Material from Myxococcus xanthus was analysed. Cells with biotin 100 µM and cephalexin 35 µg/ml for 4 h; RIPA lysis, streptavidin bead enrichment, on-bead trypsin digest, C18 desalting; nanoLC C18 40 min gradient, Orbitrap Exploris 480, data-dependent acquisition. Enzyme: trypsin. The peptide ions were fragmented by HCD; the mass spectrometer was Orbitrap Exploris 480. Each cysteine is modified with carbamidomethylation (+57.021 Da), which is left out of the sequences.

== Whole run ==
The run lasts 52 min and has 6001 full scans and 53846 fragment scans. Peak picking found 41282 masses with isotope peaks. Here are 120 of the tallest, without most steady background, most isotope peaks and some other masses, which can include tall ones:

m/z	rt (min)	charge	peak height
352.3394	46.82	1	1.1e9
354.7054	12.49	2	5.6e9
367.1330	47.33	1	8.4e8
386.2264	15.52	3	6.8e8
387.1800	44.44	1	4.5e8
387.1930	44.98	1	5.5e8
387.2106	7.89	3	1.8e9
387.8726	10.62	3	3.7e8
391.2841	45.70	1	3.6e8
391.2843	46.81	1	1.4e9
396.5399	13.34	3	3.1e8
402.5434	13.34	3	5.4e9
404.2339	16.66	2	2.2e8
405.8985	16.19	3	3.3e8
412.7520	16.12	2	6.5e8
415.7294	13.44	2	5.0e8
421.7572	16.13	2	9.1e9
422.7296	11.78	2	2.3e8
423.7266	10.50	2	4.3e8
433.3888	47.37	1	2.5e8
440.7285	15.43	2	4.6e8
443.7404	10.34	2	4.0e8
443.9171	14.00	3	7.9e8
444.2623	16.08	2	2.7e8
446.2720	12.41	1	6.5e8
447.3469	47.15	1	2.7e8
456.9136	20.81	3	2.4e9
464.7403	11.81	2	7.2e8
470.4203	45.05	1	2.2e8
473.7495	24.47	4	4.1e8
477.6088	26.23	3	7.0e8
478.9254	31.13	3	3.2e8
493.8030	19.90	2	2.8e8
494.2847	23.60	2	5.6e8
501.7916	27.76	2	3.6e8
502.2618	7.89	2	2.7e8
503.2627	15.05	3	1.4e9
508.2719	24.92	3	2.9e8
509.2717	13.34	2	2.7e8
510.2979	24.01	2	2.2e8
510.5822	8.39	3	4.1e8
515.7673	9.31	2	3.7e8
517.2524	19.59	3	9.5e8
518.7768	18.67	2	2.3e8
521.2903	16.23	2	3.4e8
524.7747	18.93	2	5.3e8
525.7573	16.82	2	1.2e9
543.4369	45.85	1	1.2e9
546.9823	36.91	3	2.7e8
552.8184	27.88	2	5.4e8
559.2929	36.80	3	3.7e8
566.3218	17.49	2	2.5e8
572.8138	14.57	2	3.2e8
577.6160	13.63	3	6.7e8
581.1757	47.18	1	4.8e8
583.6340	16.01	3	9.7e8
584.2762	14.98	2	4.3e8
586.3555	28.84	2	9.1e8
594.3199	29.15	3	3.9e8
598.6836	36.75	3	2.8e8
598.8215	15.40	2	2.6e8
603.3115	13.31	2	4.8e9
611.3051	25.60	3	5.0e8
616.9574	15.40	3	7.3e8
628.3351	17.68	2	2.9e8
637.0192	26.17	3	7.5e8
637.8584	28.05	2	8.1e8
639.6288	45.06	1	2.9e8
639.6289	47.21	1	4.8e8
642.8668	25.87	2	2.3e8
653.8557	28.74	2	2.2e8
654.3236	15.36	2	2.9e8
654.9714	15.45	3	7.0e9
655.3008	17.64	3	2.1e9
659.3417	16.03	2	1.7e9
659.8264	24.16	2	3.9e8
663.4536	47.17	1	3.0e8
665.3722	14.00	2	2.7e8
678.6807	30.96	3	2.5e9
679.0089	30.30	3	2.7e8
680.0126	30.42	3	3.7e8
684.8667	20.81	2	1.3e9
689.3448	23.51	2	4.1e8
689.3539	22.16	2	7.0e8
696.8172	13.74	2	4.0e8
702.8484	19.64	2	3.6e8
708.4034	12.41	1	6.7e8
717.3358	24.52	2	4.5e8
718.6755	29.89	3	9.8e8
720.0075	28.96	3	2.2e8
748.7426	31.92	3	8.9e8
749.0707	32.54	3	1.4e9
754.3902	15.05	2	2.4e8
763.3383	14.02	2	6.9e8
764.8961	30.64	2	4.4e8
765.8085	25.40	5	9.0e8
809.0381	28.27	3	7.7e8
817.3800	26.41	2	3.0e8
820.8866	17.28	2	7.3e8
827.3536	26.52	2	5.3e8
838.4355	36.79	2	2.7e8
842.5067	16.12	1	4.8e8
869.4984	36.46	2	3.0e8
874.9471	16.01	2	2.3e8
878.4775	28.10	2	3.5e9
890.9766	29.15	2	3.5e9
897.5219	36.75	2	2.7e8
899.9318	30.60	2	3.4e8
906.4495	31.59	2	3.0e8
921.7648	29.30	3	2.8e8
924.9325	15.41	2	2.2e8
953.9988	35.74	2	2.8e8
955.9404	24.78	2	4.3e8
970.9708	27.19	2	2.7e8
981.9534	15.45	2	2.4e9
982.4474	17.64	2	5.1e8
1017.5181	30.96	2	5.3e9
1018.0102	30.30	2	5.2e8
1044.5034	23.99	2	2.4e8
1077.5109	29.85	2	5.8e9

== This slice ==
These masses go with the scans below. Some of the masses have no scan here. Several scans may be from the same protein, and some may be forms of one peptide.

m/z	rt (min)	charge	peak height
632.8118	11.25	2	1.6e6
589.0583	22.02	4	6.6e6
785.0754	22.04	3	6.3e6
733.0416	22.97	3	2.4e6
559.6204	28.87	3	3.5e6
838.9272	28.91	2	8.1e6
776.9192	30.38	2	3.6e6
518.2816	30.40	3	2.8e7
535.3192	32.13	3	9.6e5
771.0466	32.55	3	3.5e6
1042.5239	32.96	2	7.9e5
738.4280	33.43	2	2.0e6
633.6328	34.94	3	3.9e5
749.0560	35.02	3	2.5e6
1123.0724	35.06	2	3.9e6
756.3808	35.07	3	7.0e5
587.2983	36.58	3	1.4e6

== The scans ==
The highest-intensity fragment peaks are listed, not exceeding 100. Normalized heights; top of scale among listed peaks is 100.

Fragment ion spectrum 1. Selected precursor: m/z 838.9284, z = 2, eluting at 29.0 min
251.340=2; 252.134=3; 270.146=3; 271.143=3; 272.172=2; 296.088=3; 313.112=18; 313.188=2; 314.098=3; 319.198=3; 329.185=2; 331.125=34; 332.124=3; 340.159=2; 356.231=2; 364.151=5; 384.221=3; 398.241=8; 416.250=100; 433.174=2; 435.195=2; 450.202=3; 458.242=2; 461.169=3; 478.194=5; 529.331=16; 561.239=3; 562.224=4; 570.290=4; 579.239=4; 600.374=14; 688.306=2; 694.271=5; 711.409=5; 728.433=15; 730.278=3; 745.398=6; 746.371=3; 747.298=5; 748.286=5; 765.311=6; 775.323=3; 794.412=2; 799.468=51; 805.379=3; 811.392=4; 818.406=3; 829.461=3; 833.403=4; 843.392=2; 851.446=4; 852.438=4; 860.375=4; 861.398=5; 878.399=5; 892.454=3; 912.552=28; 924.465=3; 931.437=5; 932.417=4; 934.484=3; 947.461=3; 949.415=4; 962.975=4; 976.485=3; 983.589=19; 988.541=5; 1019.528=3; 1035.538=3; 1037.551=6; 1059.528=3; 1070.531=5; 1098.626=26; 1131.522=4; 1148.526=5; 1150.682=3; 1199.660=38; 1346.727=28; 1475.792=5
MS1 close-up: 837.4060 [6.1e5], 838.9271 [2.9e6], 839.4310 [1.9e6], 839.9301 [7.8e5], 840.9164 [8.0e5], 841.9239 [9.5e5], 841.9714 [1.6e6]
Peak labels: y4 416.250; y8 799.468; y12 1199.660; b3 331.125; y13 1346.727; y9 912.552; y11 1098.626; y10 983.589; b3-H2O 313.112; y5 529.331; y7 728.433; y6 600.374; y4-H2O 398.241; b7 765.311; b6 694.271; b4 478.194; b8 878.399; b7-NH3 748.286; b11 1148.526; y7-NH3 711.409; y14 1475.792; internal SEF 364.151; b7-H2O 747.298; b5 579.239; b9 949.415; b8-H2O 860.375; b5-NH3 562.224; b9-NH3 932.417; b4-NH3 461.169; internal PTA 270.146; internal PTA-H2O 252.134; internal AQA 271.143; y3 319.198; a4 450.202; b3-NH3 314.098; b5-H2O 561.239; internal LAQ 313.188
Peptide matches:
- NSEFTDALAQALPTAK | 0.99
Source protein: WGR domain protein (MXAN_2892, Q1D8C0)

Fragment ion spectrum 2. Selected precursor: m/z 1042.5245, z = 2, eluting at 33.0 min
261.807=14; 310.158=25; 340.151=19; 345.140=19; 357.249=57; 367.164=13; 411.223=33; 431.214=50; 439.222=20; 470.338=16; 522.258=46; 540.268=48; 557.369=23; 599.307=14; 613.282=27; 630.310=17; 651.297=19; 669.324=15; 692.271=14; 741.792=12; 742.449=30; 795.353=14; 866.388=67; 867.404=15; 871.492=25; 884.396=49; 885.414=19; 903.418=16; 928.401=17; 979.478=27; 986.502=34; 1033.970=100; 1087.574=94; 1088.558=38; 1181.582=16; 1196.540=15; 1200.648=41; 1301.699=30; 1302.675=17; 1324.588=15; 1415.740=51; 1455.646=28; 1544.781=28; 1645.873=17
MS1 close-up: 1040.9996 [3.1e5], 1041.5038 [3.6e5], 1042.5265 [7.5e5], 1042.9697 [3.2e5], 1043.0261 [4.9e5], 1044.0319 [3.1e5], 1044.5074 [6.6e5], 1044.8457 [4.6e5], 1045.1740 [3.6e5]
Peak labels: y10 1087.574; b8-H2O 866.388; y3 357.249; y13 1415.740; internal TLTD 431.214; b8 884.396; b5 540.268; b5-H2O 522.258; y11 1200.648; a4 411.223; y7 742.449; y12 1301.699; y14 1544.781; b9-H2O 979.478; y8 871.492; y5 557.369; b4 439.222; b6-H2O 651.297; b3 340.151; internal TEN 345.140; y4 470.338; b12-H2O 1324.588; b11-NH3 1196.540
Peptide matches:
- (pyro)-QLDVTENTLTDEGQSLLPK | 0.99
Source protein: WGR domain protein (MXAN_2892, Q1D8C0)

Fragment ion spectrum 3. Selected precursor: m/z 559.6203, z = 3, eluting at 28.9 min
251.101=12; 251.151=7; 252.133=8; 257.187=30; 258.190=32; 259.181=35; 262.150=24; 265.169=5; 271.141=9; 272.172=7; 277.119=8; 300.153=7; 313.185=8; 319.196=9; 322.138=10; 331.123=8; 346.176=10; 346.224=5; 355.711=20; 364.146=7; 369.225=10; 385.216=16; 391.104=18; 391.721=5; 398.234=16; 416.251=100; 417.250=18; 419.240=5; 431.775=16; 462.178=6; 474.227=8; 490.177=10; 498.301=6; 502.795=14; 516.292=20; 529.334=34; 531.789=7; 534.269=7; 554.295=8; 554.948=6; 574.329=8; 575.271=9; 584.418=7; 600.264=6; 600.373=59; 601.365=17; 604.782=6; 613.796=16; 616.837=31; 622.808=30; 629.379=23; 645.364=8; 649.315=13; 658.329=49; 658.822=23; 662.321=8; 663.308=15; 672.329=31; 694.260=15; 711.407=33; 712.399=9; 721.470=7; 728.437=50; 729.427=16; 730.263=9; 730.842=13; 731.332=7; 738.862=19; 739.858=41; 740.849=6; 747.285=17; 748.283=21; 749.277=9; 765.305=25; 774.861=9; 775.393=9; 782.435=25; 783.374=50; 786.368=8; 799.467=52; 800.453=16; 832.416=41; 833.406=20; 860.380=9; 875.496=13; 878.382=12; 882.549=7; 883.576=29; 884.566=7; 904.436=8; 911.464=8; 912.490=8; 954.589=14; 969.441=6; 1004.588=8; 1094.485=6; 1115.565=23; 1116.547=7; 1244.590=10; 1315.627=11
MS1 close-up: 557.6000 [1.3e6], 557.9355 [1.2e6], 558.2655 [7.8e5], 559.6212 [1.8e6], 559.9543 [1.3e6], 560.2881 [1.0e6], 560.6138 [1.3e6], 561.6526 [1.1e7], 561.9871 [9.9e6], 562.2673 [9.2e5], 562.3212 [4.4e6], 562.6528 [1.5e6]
Same neutral mass as scan 1, at another charge and at about the same time. Shared peaks include that scan's b7, b8, y3, y4, y5, y6, y7 and y8.
Peak labels: y4 416.251; y6 600.373; y8 799.467; y7 728.437; y5 529.334; y7-NH3 711.407; b7 765.305; y8-NH3 782.435; b7-NH3 748.283; y7-H2O^2 355.711; b7-H2O 747.285; y4-H2O 398.234; b6 694.260; b8 878.382; b12-NH3 1244.590; b8-H2O 860.380; internal AQA 271.141; y3 319.196; b3 331.123; internal LAQ 313.185; internal DAL 300.153; y8-NH3^2 391.721; y5^2 265.169
Peptide matches:
- NSEFTDALAQALPTAK | 0.99
Source protein: WGR domain protein (MXAN_2892, Q1D8C0)

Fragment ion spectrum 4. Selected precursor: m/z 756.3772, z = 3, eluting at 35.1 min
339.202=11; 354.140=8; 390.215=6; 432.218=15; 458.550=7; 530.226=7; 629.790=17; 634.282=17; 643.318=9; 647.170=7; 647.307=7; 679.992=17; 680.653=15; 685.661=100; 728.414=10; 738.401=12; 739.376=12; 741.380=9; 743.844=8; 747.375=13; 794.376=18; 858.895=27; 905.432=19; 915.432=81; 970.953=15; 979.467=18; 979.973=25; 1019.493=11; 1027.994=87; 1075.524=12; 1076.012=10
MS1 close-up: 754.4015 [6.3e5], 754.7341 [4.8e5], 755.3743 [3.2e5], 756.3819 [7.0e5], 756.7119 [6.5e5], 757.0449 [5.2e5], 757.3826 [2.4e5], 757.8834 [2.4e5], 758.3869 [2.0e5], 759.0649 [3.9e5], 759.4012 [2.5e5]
Peak labels: y19^3 685.661; y19^2 1027.994; y17^2 915.432; y16^2 858.895; y18^2 13C 979.973; y9 905.432; y18^2 979.467; y15^2 794.376; y6 634.282; y4 432.218; y18-NH3^2 970.953; y7 747.375; y20-H2O^2 1075.524; y19-NH3^2 1019.493; internal LPQ 339.202; y20-NH3^2 1076.012; y14^2 743.844; y5-NH3 530.226
Peptide matches:
- VLPQLETLDISMGTLSDEGAR and a sodium ion in place of a proton (+21.982 Da), position not fixed by the fragments | 0.90
Source protein: WGR domain protein (MXAN_2892, Q1D8C0)

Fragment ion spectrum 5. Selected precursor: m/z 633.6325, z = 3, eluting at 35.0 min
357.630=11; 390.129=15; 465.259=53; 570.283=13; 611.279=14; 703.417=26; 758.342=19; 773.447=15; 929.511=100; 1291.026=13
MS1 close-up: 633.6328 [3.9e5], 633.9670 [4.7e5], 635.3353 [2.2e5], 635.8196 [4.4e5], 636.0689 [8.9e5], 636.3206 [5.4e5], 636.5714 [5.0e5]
Peak labels: y9 929.511; y9^2 465.259; y7 703.417; b3-H2O 390.129
Peptide matches:
- EYDSDFNVPEMAGALLK | 0.60
- anything else | 0.40
Source protein: WGR domain protein (MXAN_2892, Q1D8C0), if the peptide is right

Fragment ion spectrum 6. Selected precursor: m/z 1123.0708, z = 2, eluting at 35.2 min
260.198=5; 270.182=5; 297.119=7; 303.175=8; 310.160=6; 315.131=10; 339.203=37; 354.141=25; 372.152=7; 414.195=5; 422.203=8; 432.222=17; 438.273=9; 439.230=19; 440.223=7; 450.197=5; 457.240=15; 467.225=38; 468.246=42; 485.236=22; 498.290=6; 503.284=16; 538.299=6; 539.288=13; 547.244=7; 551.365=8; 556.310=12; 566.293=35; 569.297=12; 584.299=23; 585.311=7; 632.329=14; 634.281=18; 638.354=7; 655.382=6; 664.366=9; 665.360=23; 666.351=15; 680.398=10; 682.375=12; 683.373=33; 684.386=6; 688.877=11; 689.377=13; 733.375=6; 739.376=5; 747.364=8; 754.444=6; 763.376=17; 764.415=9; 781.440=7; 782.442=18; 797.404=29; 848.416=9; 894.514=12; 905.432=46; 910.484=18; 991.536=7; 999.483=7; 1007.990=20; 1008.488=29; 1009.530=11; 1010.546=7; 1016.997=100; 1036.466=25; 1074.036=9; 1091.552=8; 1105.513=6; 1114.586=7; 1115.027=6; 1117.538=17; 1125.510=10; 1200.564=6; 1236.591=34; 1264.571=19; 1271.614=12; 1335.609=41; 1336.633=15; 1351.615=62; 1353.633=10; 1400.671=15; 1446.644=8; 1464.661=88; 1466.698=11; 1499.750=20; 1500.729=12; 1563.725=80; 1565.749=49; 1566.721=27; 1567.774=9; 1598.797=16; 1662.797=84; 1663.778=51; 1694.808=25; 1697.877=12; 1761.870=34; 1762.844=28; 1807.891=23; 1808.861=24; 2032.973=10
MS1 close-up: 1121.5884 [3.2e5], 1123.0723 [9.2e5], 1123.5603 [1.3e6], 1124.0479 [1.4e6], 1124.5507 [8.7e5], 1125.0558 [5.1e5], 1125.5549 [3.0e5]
Relative to scan 4, the neutral mass is about 21.98 Da lighter. The peaks in common include that scan's y4, y6, y7 and y9. Shifted by that mass, divided by the ion's charge: scan 4's y19^2 to 1016.997.
Peak labels: y19^2 1016.997; y13 1351.615; y15 1565.749; y9 905.432; internal PQLE 468.246; internal LPQ 339.203; y12 1236.591; y19-NH3^2 1008.488; y10 1036.466; y16 1694.808; y17 1807.891; y19-H2O^2 1007.990; y6 634.281; y4 432.222; internal PQLETL 682.375; internal PQLET 569.297; b8 894.514; y19 2032.973; b6 680.398; y8 848.416; b7-NH3 764.415; b4 438.273; y7 747.364; y3 303.175; b5 551.365; y5 547.244; b9-H2O 991.536; b7 781.440; y11-H2O 1105.513
Peptide matches:
- VLPQLETLDISMGTLSDEGAR | 0.99
Source protein: WGR domain protein (MXAN_2892, Q1D8C0)

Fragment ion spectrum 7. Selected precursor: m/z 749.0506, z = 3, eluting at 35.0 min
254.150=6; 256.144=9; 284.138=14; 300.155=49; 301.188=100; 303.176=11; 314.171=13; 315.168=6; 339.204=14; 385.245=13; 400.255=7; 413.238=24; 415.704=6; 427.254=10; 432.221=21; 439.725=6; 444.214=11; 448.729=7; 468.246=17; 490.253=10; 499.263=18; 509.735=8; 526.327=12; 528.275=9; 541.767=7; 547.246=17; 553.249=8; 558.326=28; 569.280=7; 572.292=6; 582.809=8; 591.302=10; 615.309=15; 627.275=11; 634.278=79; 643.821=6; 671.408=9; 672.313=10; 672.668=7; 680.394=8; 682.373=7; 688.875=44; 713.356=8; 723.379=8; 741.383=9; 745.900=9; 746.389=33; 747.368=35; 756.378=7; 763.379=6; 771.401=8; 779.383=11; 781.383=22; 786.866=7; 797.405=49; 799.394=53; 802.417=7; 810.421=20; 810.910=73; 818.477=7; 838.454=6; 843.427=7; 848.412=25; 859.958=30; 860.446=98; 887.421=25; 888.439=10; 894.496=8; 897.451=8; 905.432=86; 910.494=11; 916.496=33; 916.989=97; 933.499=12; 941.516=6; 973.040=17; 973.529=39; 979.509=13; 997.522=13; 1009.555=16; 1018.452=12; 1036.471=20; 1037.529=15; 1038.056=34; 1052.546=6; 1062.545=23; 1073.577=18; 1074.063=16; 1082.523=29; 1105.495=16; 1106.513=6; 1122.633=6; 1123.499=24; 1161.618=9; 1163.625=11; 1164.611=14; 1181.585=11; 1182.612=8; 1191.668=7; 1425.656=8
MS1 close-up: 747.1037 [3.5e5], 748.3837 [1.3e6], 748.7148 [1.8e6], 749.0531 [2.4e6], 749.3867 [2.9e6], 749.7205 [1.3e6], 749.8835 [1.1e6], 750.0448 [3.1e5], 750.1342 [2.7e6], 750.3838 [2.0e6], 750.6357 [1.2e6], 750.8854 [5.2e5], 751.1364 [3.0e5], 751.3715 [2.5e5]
The same neutral mass as scan 6, in a different charge state and at about the same time. Recurring here: scan 6's y3, y4, y5, y6, y7, y8, y9 and y10.
Peak labels: y9 905.432; y6 634.278; y7 747.368; y9-H2O 887.421; y8 848.412; y11 1123.499; y4 432.221; y10 1036.471; internal PQLE 468.246; y5 547.246; y11-H2O 1105.495; b9 1009.555; internal LPQ 339.204; y10-H2O 1018.452; y9-H2O^2 444.214; y3 303.176; b6 680.394; y11-H2O^2 553.249; y10-H2O^2 509.735; internal PQLETL 682.373; b11-H2O 1191.668; b10 1122.633; y8-H2O^2 415.704
Peptide matches:
- VLPQLETLDISMGTLSDEGAR | 0.99
Source protein: WGR domain protein (MXAN_2892, Q1D8C0)

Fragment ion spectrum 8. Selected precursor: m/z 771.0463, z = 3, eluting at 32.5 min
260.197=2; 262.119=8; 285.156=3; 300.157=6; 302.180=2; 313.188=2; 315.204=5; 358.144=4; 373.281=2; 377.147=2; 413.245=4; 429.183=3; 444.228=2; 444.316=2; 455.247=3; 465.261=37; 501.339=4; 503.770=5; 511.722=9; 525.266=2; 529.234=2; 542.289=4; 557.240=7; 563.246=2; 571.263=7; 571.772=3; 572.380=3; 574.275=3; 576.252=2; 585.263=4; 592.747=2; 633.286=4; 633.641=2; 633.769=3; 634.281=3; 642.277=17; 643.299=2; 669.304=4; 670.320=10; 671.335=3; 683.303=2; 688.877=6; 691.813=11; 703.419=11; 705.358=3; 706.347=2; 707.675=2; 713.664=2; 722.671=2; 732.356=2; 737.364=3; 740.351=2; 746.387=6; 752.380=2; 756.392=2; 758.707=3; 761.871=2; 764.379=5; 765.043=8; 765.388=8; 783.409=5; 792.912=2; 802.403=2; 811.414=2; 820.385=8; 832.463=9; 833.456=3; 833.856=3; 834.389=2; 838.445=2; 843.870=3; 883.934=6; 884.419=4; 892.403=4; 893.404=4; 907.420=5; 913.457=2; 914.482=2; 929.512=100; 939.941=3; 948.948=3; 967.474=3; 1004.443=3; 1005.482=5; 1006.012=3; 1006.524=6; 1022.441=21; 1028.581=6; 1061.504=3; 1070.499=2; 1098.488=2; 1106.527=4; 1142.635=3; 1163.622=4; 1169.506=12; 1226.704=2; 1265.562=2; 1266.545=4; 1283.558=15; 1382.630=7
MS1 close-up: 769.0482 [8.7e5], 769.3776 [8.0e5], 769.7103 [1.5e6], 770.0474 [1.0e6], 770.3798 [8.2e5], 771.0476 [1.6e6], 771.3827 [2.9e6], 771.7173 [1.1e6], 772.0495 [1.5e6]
Peak labels: y9 929.512; y9^2 465.261; b9 1022.441; b11^2 642.277; b11 1283.558; b10 1169.506; y7 703.419; b12^2 691.813; b9^2 511.722; y8 832.463; p-H2O^3 765.043; internal FN 262.119; b7 820.385; b12 1382.630; internal PEMAGA 557.240; y10 1028.581; y14^2 746.387; y18-NH3^2 1005.482; b8 907.420; b10^2 585.263; y5 501.339; b11-H2O^2 633.286; b4 413.245; internal PEM 358.144; b11-NH3 1266.545; b5 542.289; y20^2 1106.527; b11-NH3^2 633.769; y6 572.380; b3 285.156; b6 705.358; b9-H2O 1004.443; internal PEMA 429.183; y14-H2O^2 737.364; y11 1142.635; b12-NH3^2 683.303; internal DFN 377.147; y2 260.197; internal AGAL 313.188; b11-H2O 1265.562; y3 373.281; y4 444.316; b13^2 740.351; b10-H2O^2 576.252; b5-NH3 525.266
Peptide matches:
- VGQKEYDSDFNVPEMAGALLK | 0.99
Source protein: WGR domain protein (MXAN_2892, Q1D8C0)

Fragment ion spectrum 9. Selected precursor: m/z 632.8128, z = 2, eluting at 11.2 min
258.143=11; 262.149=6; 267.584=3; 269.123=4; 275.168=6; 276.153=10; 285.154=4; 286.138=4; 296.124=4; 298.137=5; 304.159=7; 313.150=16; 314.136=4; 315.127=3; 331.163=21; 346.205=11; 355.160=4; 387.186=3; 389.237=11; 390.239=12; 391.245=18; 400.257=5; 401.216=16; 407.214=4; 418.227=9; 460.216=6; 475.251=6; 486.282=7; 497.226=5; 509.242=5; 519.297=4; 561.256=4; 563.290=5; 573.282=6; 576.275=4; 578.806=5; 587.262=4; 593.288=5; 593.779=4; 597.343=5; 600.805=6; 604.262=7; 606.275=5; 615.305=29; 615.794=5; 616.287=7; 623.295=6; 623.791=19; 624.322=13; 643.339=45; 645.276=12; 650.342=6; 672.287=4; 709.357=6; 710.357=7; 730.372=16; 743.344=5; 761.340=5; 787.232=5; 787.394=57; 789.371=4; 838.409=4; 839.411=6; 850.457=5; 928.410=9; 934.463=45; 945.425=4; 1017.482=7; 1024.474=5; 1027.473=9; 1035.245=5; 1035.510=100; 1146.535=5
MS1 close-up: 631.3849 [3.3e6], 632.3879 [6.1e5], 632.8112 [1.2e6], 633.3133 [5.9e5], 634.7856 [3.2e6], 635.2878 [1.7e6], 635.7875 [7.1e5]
Peak labels: y10 1035.510; y8 787.394; y6 643.339; y9 934.463; b3 331.163; y7 730.372; b3-H2O 313.150; y2-NH3 258.143; y3 346.205; y2 275.168; y11-H2O^2 573.282; y4 475.251; b4-H2O 460.216; y11-NH3 1146.535; internal PAE 298.137; b3-NH3 314.136
Peptide matches:
- TQTFGSPAEAQK | 0.99
Source protein: WGR domain protein (MXAN_2892, Q1D8C0)

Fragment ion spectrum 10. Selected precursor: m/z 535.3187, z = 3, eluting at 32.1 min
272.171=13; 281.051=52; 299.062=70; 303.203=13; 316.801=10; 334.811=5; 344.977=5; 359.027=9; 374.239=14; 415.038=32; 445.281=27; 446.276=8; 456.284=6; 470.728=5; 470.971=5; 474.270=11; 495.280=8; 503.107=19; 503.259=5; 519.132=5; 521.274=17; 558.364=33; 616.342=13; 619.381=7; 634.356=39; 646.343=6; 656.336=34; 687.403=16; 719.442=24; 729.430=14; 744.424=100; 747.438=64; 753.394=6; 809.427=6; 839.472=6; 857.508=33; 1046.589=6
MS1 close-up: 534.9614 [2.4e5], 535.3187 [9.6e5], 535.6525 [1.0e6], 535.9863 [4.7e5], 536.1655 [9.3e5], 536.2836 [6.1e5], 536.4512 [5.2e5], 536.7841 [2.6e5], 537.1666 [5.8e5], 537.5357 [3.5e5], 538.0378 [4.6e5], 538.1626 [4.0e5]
Peak labels: y8 744.424; b6 747.438; b5 634.356; y6 558.364; y9 857.508; y5 445.281; a6 719.442; b4 521.274; y7 687.403; b14^2 729.430; y4 374.239; b5-H2O 616.342; y3 303.203; internal QTLL 456.284; b9 1046.589; b4-H2O 503.259
Peptide matches:
- KYQTLLLGELAAGVK | 0.99
Source protein: WGR domain protein (MXAN_2892, Q1D8C0)

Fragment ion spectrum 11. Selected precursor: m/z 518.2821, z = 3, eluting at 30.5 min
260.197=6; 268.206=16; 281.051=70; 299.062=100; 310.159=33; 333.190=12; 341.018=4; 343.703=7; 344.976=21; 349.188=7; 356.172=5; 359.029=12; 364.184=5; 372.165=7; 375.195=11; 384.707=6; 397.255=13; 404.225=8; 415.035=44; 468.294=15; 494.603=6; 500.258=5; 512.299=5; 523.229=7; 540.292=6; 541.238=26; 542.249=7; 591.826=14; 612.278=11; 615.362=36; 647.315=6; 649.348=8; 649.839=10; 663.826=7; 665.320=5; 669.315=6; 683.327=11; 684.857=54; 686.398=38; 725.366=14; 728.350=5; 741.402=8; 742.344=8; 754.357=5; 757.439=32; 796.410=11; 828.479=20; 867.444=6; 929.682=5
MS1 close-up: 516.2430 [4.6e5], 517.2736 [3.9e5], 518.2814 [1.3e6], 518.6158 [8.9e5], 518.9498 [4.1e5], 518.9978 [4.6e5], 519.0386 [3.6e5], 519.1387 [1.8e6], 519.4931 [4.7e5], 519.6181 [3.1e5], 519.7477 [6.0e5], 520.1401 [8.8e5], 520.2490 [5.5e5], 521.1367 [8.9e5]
Peak labels: y11^2 684.857; y6 686.398; y5 615.362; y7 757.439; y8 828.479; y4 468.294; b5 725.366; y9^2 591.826; y3 397.255; internal ADK(bio)A 612.278; b6 796.410; y12^2 741.402; y10^2 649.348; y6^2 343.703; y2 260.197; y12^3 494.603; b7 867.444; b11^2 647.315; internal FAH 356.172
Peptide matches:
- ALADK(bio)AAAFAHLK | 0.90
Source protein: WGR domain protein (MXAN_2892, Q1D8C0)

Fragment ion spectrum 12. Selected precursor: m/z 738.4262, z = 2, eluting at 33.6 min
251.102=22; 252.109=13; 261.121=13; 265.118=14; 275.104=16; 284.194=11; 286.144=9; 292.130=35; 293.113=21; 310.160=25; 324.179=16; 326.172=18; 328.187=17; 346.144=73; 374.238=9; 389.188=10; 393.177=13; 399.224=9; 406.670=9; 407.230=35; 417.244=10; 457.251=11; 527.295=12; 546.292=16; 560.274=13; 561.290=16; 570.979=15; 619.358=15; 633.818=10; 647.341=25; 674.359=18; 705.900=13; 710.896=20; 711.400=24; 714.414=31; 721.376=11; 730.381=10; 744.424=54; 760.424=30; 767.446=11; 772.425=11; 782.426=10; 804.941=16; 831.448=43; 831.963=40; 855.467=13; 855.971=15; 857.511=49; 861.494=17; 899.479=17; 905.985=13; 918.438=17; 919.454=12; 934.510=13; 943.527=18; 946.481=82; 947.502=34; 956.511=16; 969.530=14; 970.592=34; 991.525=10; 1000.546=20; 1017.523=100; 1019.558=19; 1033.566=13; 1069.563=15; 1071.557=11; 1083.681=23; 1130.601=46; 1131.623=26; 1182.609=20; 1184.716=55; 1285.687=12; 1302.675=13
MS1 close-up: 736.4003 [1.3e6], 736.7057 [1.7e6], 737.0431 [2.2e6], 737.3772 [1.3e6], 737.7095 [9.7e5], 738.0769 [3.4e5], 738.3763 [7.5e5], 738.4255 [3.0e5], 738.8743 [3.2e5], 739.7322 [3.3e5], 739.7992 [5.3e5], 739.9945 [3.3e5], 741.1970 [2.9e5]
Relative to scan 10, the neutral mass is about 128.10 Da lighter. The peaks in common include scan 10's y4, y8 and y9. Shifted by that mass: that scan's b4 to 393.177 (b3 here).
Peak labels: y12 1184.716; y8 744.424; y9 857.511; b2 292.130; y10 970.592; b6-H2O 714.414; y11 1083.681; b2-NH3 275.104; b3 393.177; b7-NH3 772.425; y4 374.238
Peptide matches:
- YQTLLLGELAAGVK | 0.90
Source protein: WGR domain protein (MXAN_2892, Q1D8C0)
Apparently also in the isolation window: MDVLADALTEELR [z=2] - b3 346.144; y3 417.244; y4 546.292; y6 760.424; y8 946.481; y9 1017.523; y10 1130.601

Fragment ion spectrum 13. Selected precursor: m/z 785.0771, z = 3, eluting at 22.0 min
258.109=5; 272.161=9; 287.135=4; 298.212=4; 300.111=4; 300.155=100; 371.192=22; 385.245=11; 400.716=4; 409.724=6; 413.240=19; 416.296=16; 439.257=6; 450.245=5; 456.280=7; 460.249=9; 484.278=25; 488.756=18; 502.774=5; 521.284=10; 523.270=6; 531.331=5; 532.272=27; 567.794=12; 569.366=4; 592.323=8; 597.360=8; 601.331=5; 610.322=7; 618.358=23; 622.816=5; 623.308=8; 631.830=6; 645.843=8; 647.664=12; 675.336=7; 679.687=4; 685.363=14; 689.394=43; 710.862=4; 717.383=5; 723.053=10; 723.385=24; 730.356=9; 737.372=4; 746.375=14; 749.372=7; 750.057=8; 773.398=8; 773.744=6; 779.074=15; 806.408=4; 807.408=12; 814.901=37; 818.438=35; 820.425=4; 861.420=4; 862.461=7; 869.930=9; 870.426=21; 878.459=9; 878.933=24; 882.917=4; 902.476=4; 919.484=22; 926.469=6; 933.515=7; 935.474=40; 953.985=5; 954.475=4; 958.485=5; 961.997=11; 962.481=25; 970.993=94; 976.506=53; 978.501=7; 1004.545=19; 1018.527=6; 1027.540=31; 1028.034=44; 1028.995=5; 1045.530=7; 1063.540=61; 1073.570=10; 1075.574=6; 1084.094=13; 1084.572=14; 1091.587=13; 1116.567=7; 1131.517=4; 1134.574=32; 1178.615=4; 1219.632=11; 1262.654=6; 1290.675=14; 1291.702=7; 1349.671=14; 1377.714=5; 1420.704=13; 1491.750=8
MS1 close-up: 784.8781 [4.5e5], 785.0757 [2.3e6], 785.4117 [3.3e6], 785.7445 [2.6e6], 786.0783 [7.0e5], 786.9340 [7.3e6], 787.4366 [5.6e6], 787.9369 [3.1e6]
Peak labels: b3 300.155; y19^2 970.993; y10 1063.540; y9 976.506; y20^2 13C 1028.034; y6 689.394; y18^2 935.474; y16^2 814.901; y7 818.438; y11 1134.574; y20^2 1027.540; y10^2 532.272; y19-NH3^2 962.481; b5 484.278; y21^3 13C 723.385; y17^2 878.933; y5 618.358; y8 919.484; y17-NH3^2 870.426; b10 1004.545; b4 413.240; y9^2 488.756; y3 416.296; p-H2O^3 779.074; b13 1290.675; y13 1349.671; y15^2 746.375; y20^3 685.363; y14 1420.704; b11 1091.587; y11^2 567.794; y19-H2O^2 961.997; b12 1219.632; a4 385.245; y21^3 723.053; b11-H2O 1073.570; a3 272.161; y17-H2O^2 869.930; y8^2 460.249; b13^2 645.843; y12-NH3^2 623.308; y15 1491.750; b6 597.360; y13^2 675.336; a5 456.280; y10-H2O 1045.530; b12^2 610.322; y11-H2O 1116.567; b9 933.515; y21-NH3^2 1075.574; y7^2 409.724; y10-H2O^2 523.270; y18-H2O^2 926.469; y20-H2O^2 1018.527; y12^2 631.830; b14 1377.714; b10^2 502.774; y5-NH3 601.331; internal AIQH 450.245; y12-H2O^2 622.816; y9-H2O 958.485; y4 531.331; internal LIA 298.212; y7-H2O^2 400.716; y14^2 710.862; a6 569.366; y15-H2O^2 737.372; internal ASQ 287.135
Peptide matches:
- GELIAIQHAASQASGTEASDLKR | 0.99
Source protein: WGR domain protein (MXAN_2892, Q1D8C0)

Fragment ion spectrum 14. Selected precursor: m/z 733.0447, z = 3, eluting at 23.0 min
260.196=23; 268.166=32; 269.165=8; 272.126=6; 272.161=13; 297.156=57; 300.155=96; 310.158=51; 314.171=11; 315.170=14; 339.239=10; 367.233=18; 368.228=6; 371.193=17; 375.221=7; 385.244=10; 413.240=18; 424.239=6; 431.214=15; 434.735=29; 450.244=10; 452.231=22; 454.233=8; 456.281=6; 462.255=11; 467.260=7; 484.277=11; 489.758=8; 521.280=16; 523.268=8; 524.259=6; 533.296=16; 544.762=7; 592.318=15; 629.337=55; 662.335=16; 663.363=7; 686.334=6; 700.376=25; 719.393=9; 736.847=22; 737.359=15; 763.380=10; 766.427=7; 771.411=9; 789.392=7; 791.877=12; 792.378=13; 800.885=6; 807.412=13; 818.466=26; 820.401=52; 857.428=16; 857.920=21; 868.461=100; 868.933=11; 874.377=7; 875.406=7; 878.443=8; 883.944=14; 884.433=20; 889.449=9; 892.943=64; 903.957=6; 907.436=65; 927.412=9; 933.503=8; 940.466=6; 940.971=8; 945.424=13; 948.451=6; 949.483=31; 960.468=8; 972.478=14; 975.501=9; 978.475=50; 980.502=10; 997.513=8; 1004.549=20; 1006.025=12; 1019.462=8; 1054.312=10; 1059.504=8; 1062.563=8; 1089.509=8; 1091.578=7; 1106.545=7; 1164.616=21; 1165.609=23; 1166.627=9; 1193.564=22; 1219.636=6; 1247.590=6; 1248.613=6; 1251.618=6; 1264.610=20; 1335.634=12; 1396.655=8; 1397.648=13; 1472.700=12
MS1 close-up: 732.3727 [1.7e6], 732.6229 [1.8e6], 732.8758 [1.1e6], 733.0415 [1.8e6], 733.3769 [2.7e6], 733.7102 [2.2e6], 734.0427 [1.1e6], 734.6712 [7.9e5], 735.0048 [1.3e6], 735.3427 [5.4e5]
Against scan 13, this peptide measures about 156.10 Da lighter. The peaks in common include that scan's b3, b4, b5, b9, b10, b11 and b12. Moved by the same mass: that scan's y3 to 260.196 (y2 here), y5 to 462.255 (y4 here), y6 to 533.296 (y5 here), y7 to 662.335 (y6 here), y8 to 763.380 (y7 here).
Peak labels: b3 300.155; y9 907.436; y18^2 892.943; y8 820.401; y10 978.475; y19^2 949.483; y2 260.196; y15^2 736.847; y12 1193.564; y18-NH3^2 884.433; b10 1004.549; y13 1264.610; b4 413.240; y17^2 857.428; y6 662.335; y5 533.296; y18-H2O^2 883.944; a3 272.161; y16-NH3^2 792.378; y20^2 1006.025; y15 1472.700; y16-H2O^2 791.877; y14 1335.634; b5 484.277; y4 462.255; y7 763.380; internal AIQH 450.244; a4 385.244; y19-NH3^2 940.971; y20-NH3^2 997.513; y10-H2O 960.468; y11-NH3 1089.509; b9 933.503; y3 375.221; y11-H2O^2 544.762; b11 1091.578; y11 1106.545; b9^2 467.260; y13-NH3 1247.590; y19-H2O^2 940.466; a5 456.281; b12 1219.636; y16^2 800.885
Peptide matches:
- GELIAIQHAASQASGTEASDLK | 0.99
Source protein: WGR domain protein (MXAN_2892, Q1D8C0)

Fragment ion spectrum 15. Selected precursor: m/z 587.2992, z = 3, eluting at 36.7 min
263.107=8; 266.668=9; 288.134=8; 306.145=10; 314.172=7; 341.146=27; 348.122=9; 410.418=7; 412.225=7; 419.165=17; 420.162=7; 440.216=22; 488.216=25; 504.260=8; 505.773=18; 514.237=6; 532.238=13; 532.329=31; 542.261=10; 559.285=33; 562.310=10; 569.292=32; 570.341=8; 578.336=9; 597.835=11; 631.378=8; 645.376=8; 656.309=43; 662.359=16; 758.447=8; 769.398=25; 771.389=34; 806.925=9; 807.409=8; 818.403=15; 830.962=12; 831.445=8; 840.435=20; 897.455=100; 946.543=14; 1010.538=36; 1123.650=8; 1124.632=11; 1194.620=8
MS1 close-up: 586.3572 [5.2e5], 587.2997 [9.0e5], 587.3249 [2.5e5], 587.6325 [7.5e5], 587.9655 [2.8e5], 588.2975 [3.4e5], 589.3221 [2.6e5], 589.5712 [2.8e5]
Peak labels: y8 897.455; y5 656.309; y9 1010.538; y14^2 771.389; y6 769.398; y7 840.435; y9^2 505.773; y12^2 662.359; y11^2 597.835; y10^2 562.310; b3 306.145; internal SME 348.122; b3-H2O 288.134; internal EAL 314.172
Peptide matches:
- FASMEALLGALSQEHR | 0.99
Source protein: Serine/threonine kinase family protein (MXAN_0117, Q1DG23)

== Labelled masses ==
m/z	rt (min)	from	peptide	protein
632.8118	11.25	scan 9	TQTFGSPAEAQK	WGR domain protein (Q1D8C0)
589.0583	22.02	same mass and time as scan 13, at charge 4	GELIAIQHAASQASGTEASDLKR	WGR domain protein (Q1D8C0)
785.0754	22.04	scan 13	GELIAIQHAASQASGTEASDLKR	WGR domain protein (Q1D8C0)
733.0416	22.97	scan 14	GELIAIQHAASQASGTEASDLK	WGR domain protein (Q1D8C0)
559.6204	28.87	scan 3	NSEFTDALAQALPTAK	WGR domain protein (Q1D8C0)
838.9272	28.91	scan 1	NSEFTDALAQALPTAK	WGR domain protein (Q1D8C0)
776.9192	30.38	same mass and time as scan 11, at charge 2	ALADK(bio)AAAFAHLK	WGR domain protein (Q1D8C0)
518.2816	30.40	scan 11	ALADK(bio)AAAFAHLK	WGR domain protein (Q1D8C0)
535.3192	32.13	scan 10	KYQTLLLGELAAGVK	WGR domain protein (Q1D8C0)
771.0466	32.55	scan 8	VGQKEYDSDFNVPEMAGALLK	WGR domain protein (Q1D8C0)
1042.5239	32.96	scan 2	(pyro)-QLDVTENTLTDEGQSLLPK	WGR domain protein (Q1D8C0)
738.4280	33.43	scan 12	YQTLLLGELAAGVK	WGR domain protein (Q1D8C0)
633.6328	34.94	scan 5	EYDSDFNVPEMAGALLK (uncertain)	WGR domain protein (Q1D8C0), if the peptide is right
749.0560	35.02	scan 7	VLPQLETLDISMGTLSDEGAR	WGR domain protein (Q1D8C0)
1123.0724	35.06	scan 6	VLPQLETLDISMGTLSDEGAR	WGR domain protein (Q1D8C0)
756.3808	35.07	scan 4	VLPQLETLDISMGTLSDEGAR + a sodium ion in place of a proton (+21.982 Da) (site open)	WGR domain protein (Q1D8C0)
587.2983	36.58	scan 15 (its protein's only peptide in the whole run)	FASMEALLGALSQEHR	Serine/threonine kinase family protein (Q1DG23) (rests on one peptide)

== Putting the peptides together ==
- Scans 1, 2, 3, 4, 6, 7, 8, 9, 10, 11, 12, 13 and 14: 10 peptides of WGR domain protein (MXAN_2892, Q1D8C0). These scans cover residues 39-50, 118-140, 148-162, 180-200 and 359-427 of its 451 residues. Scan 5 may belong here too.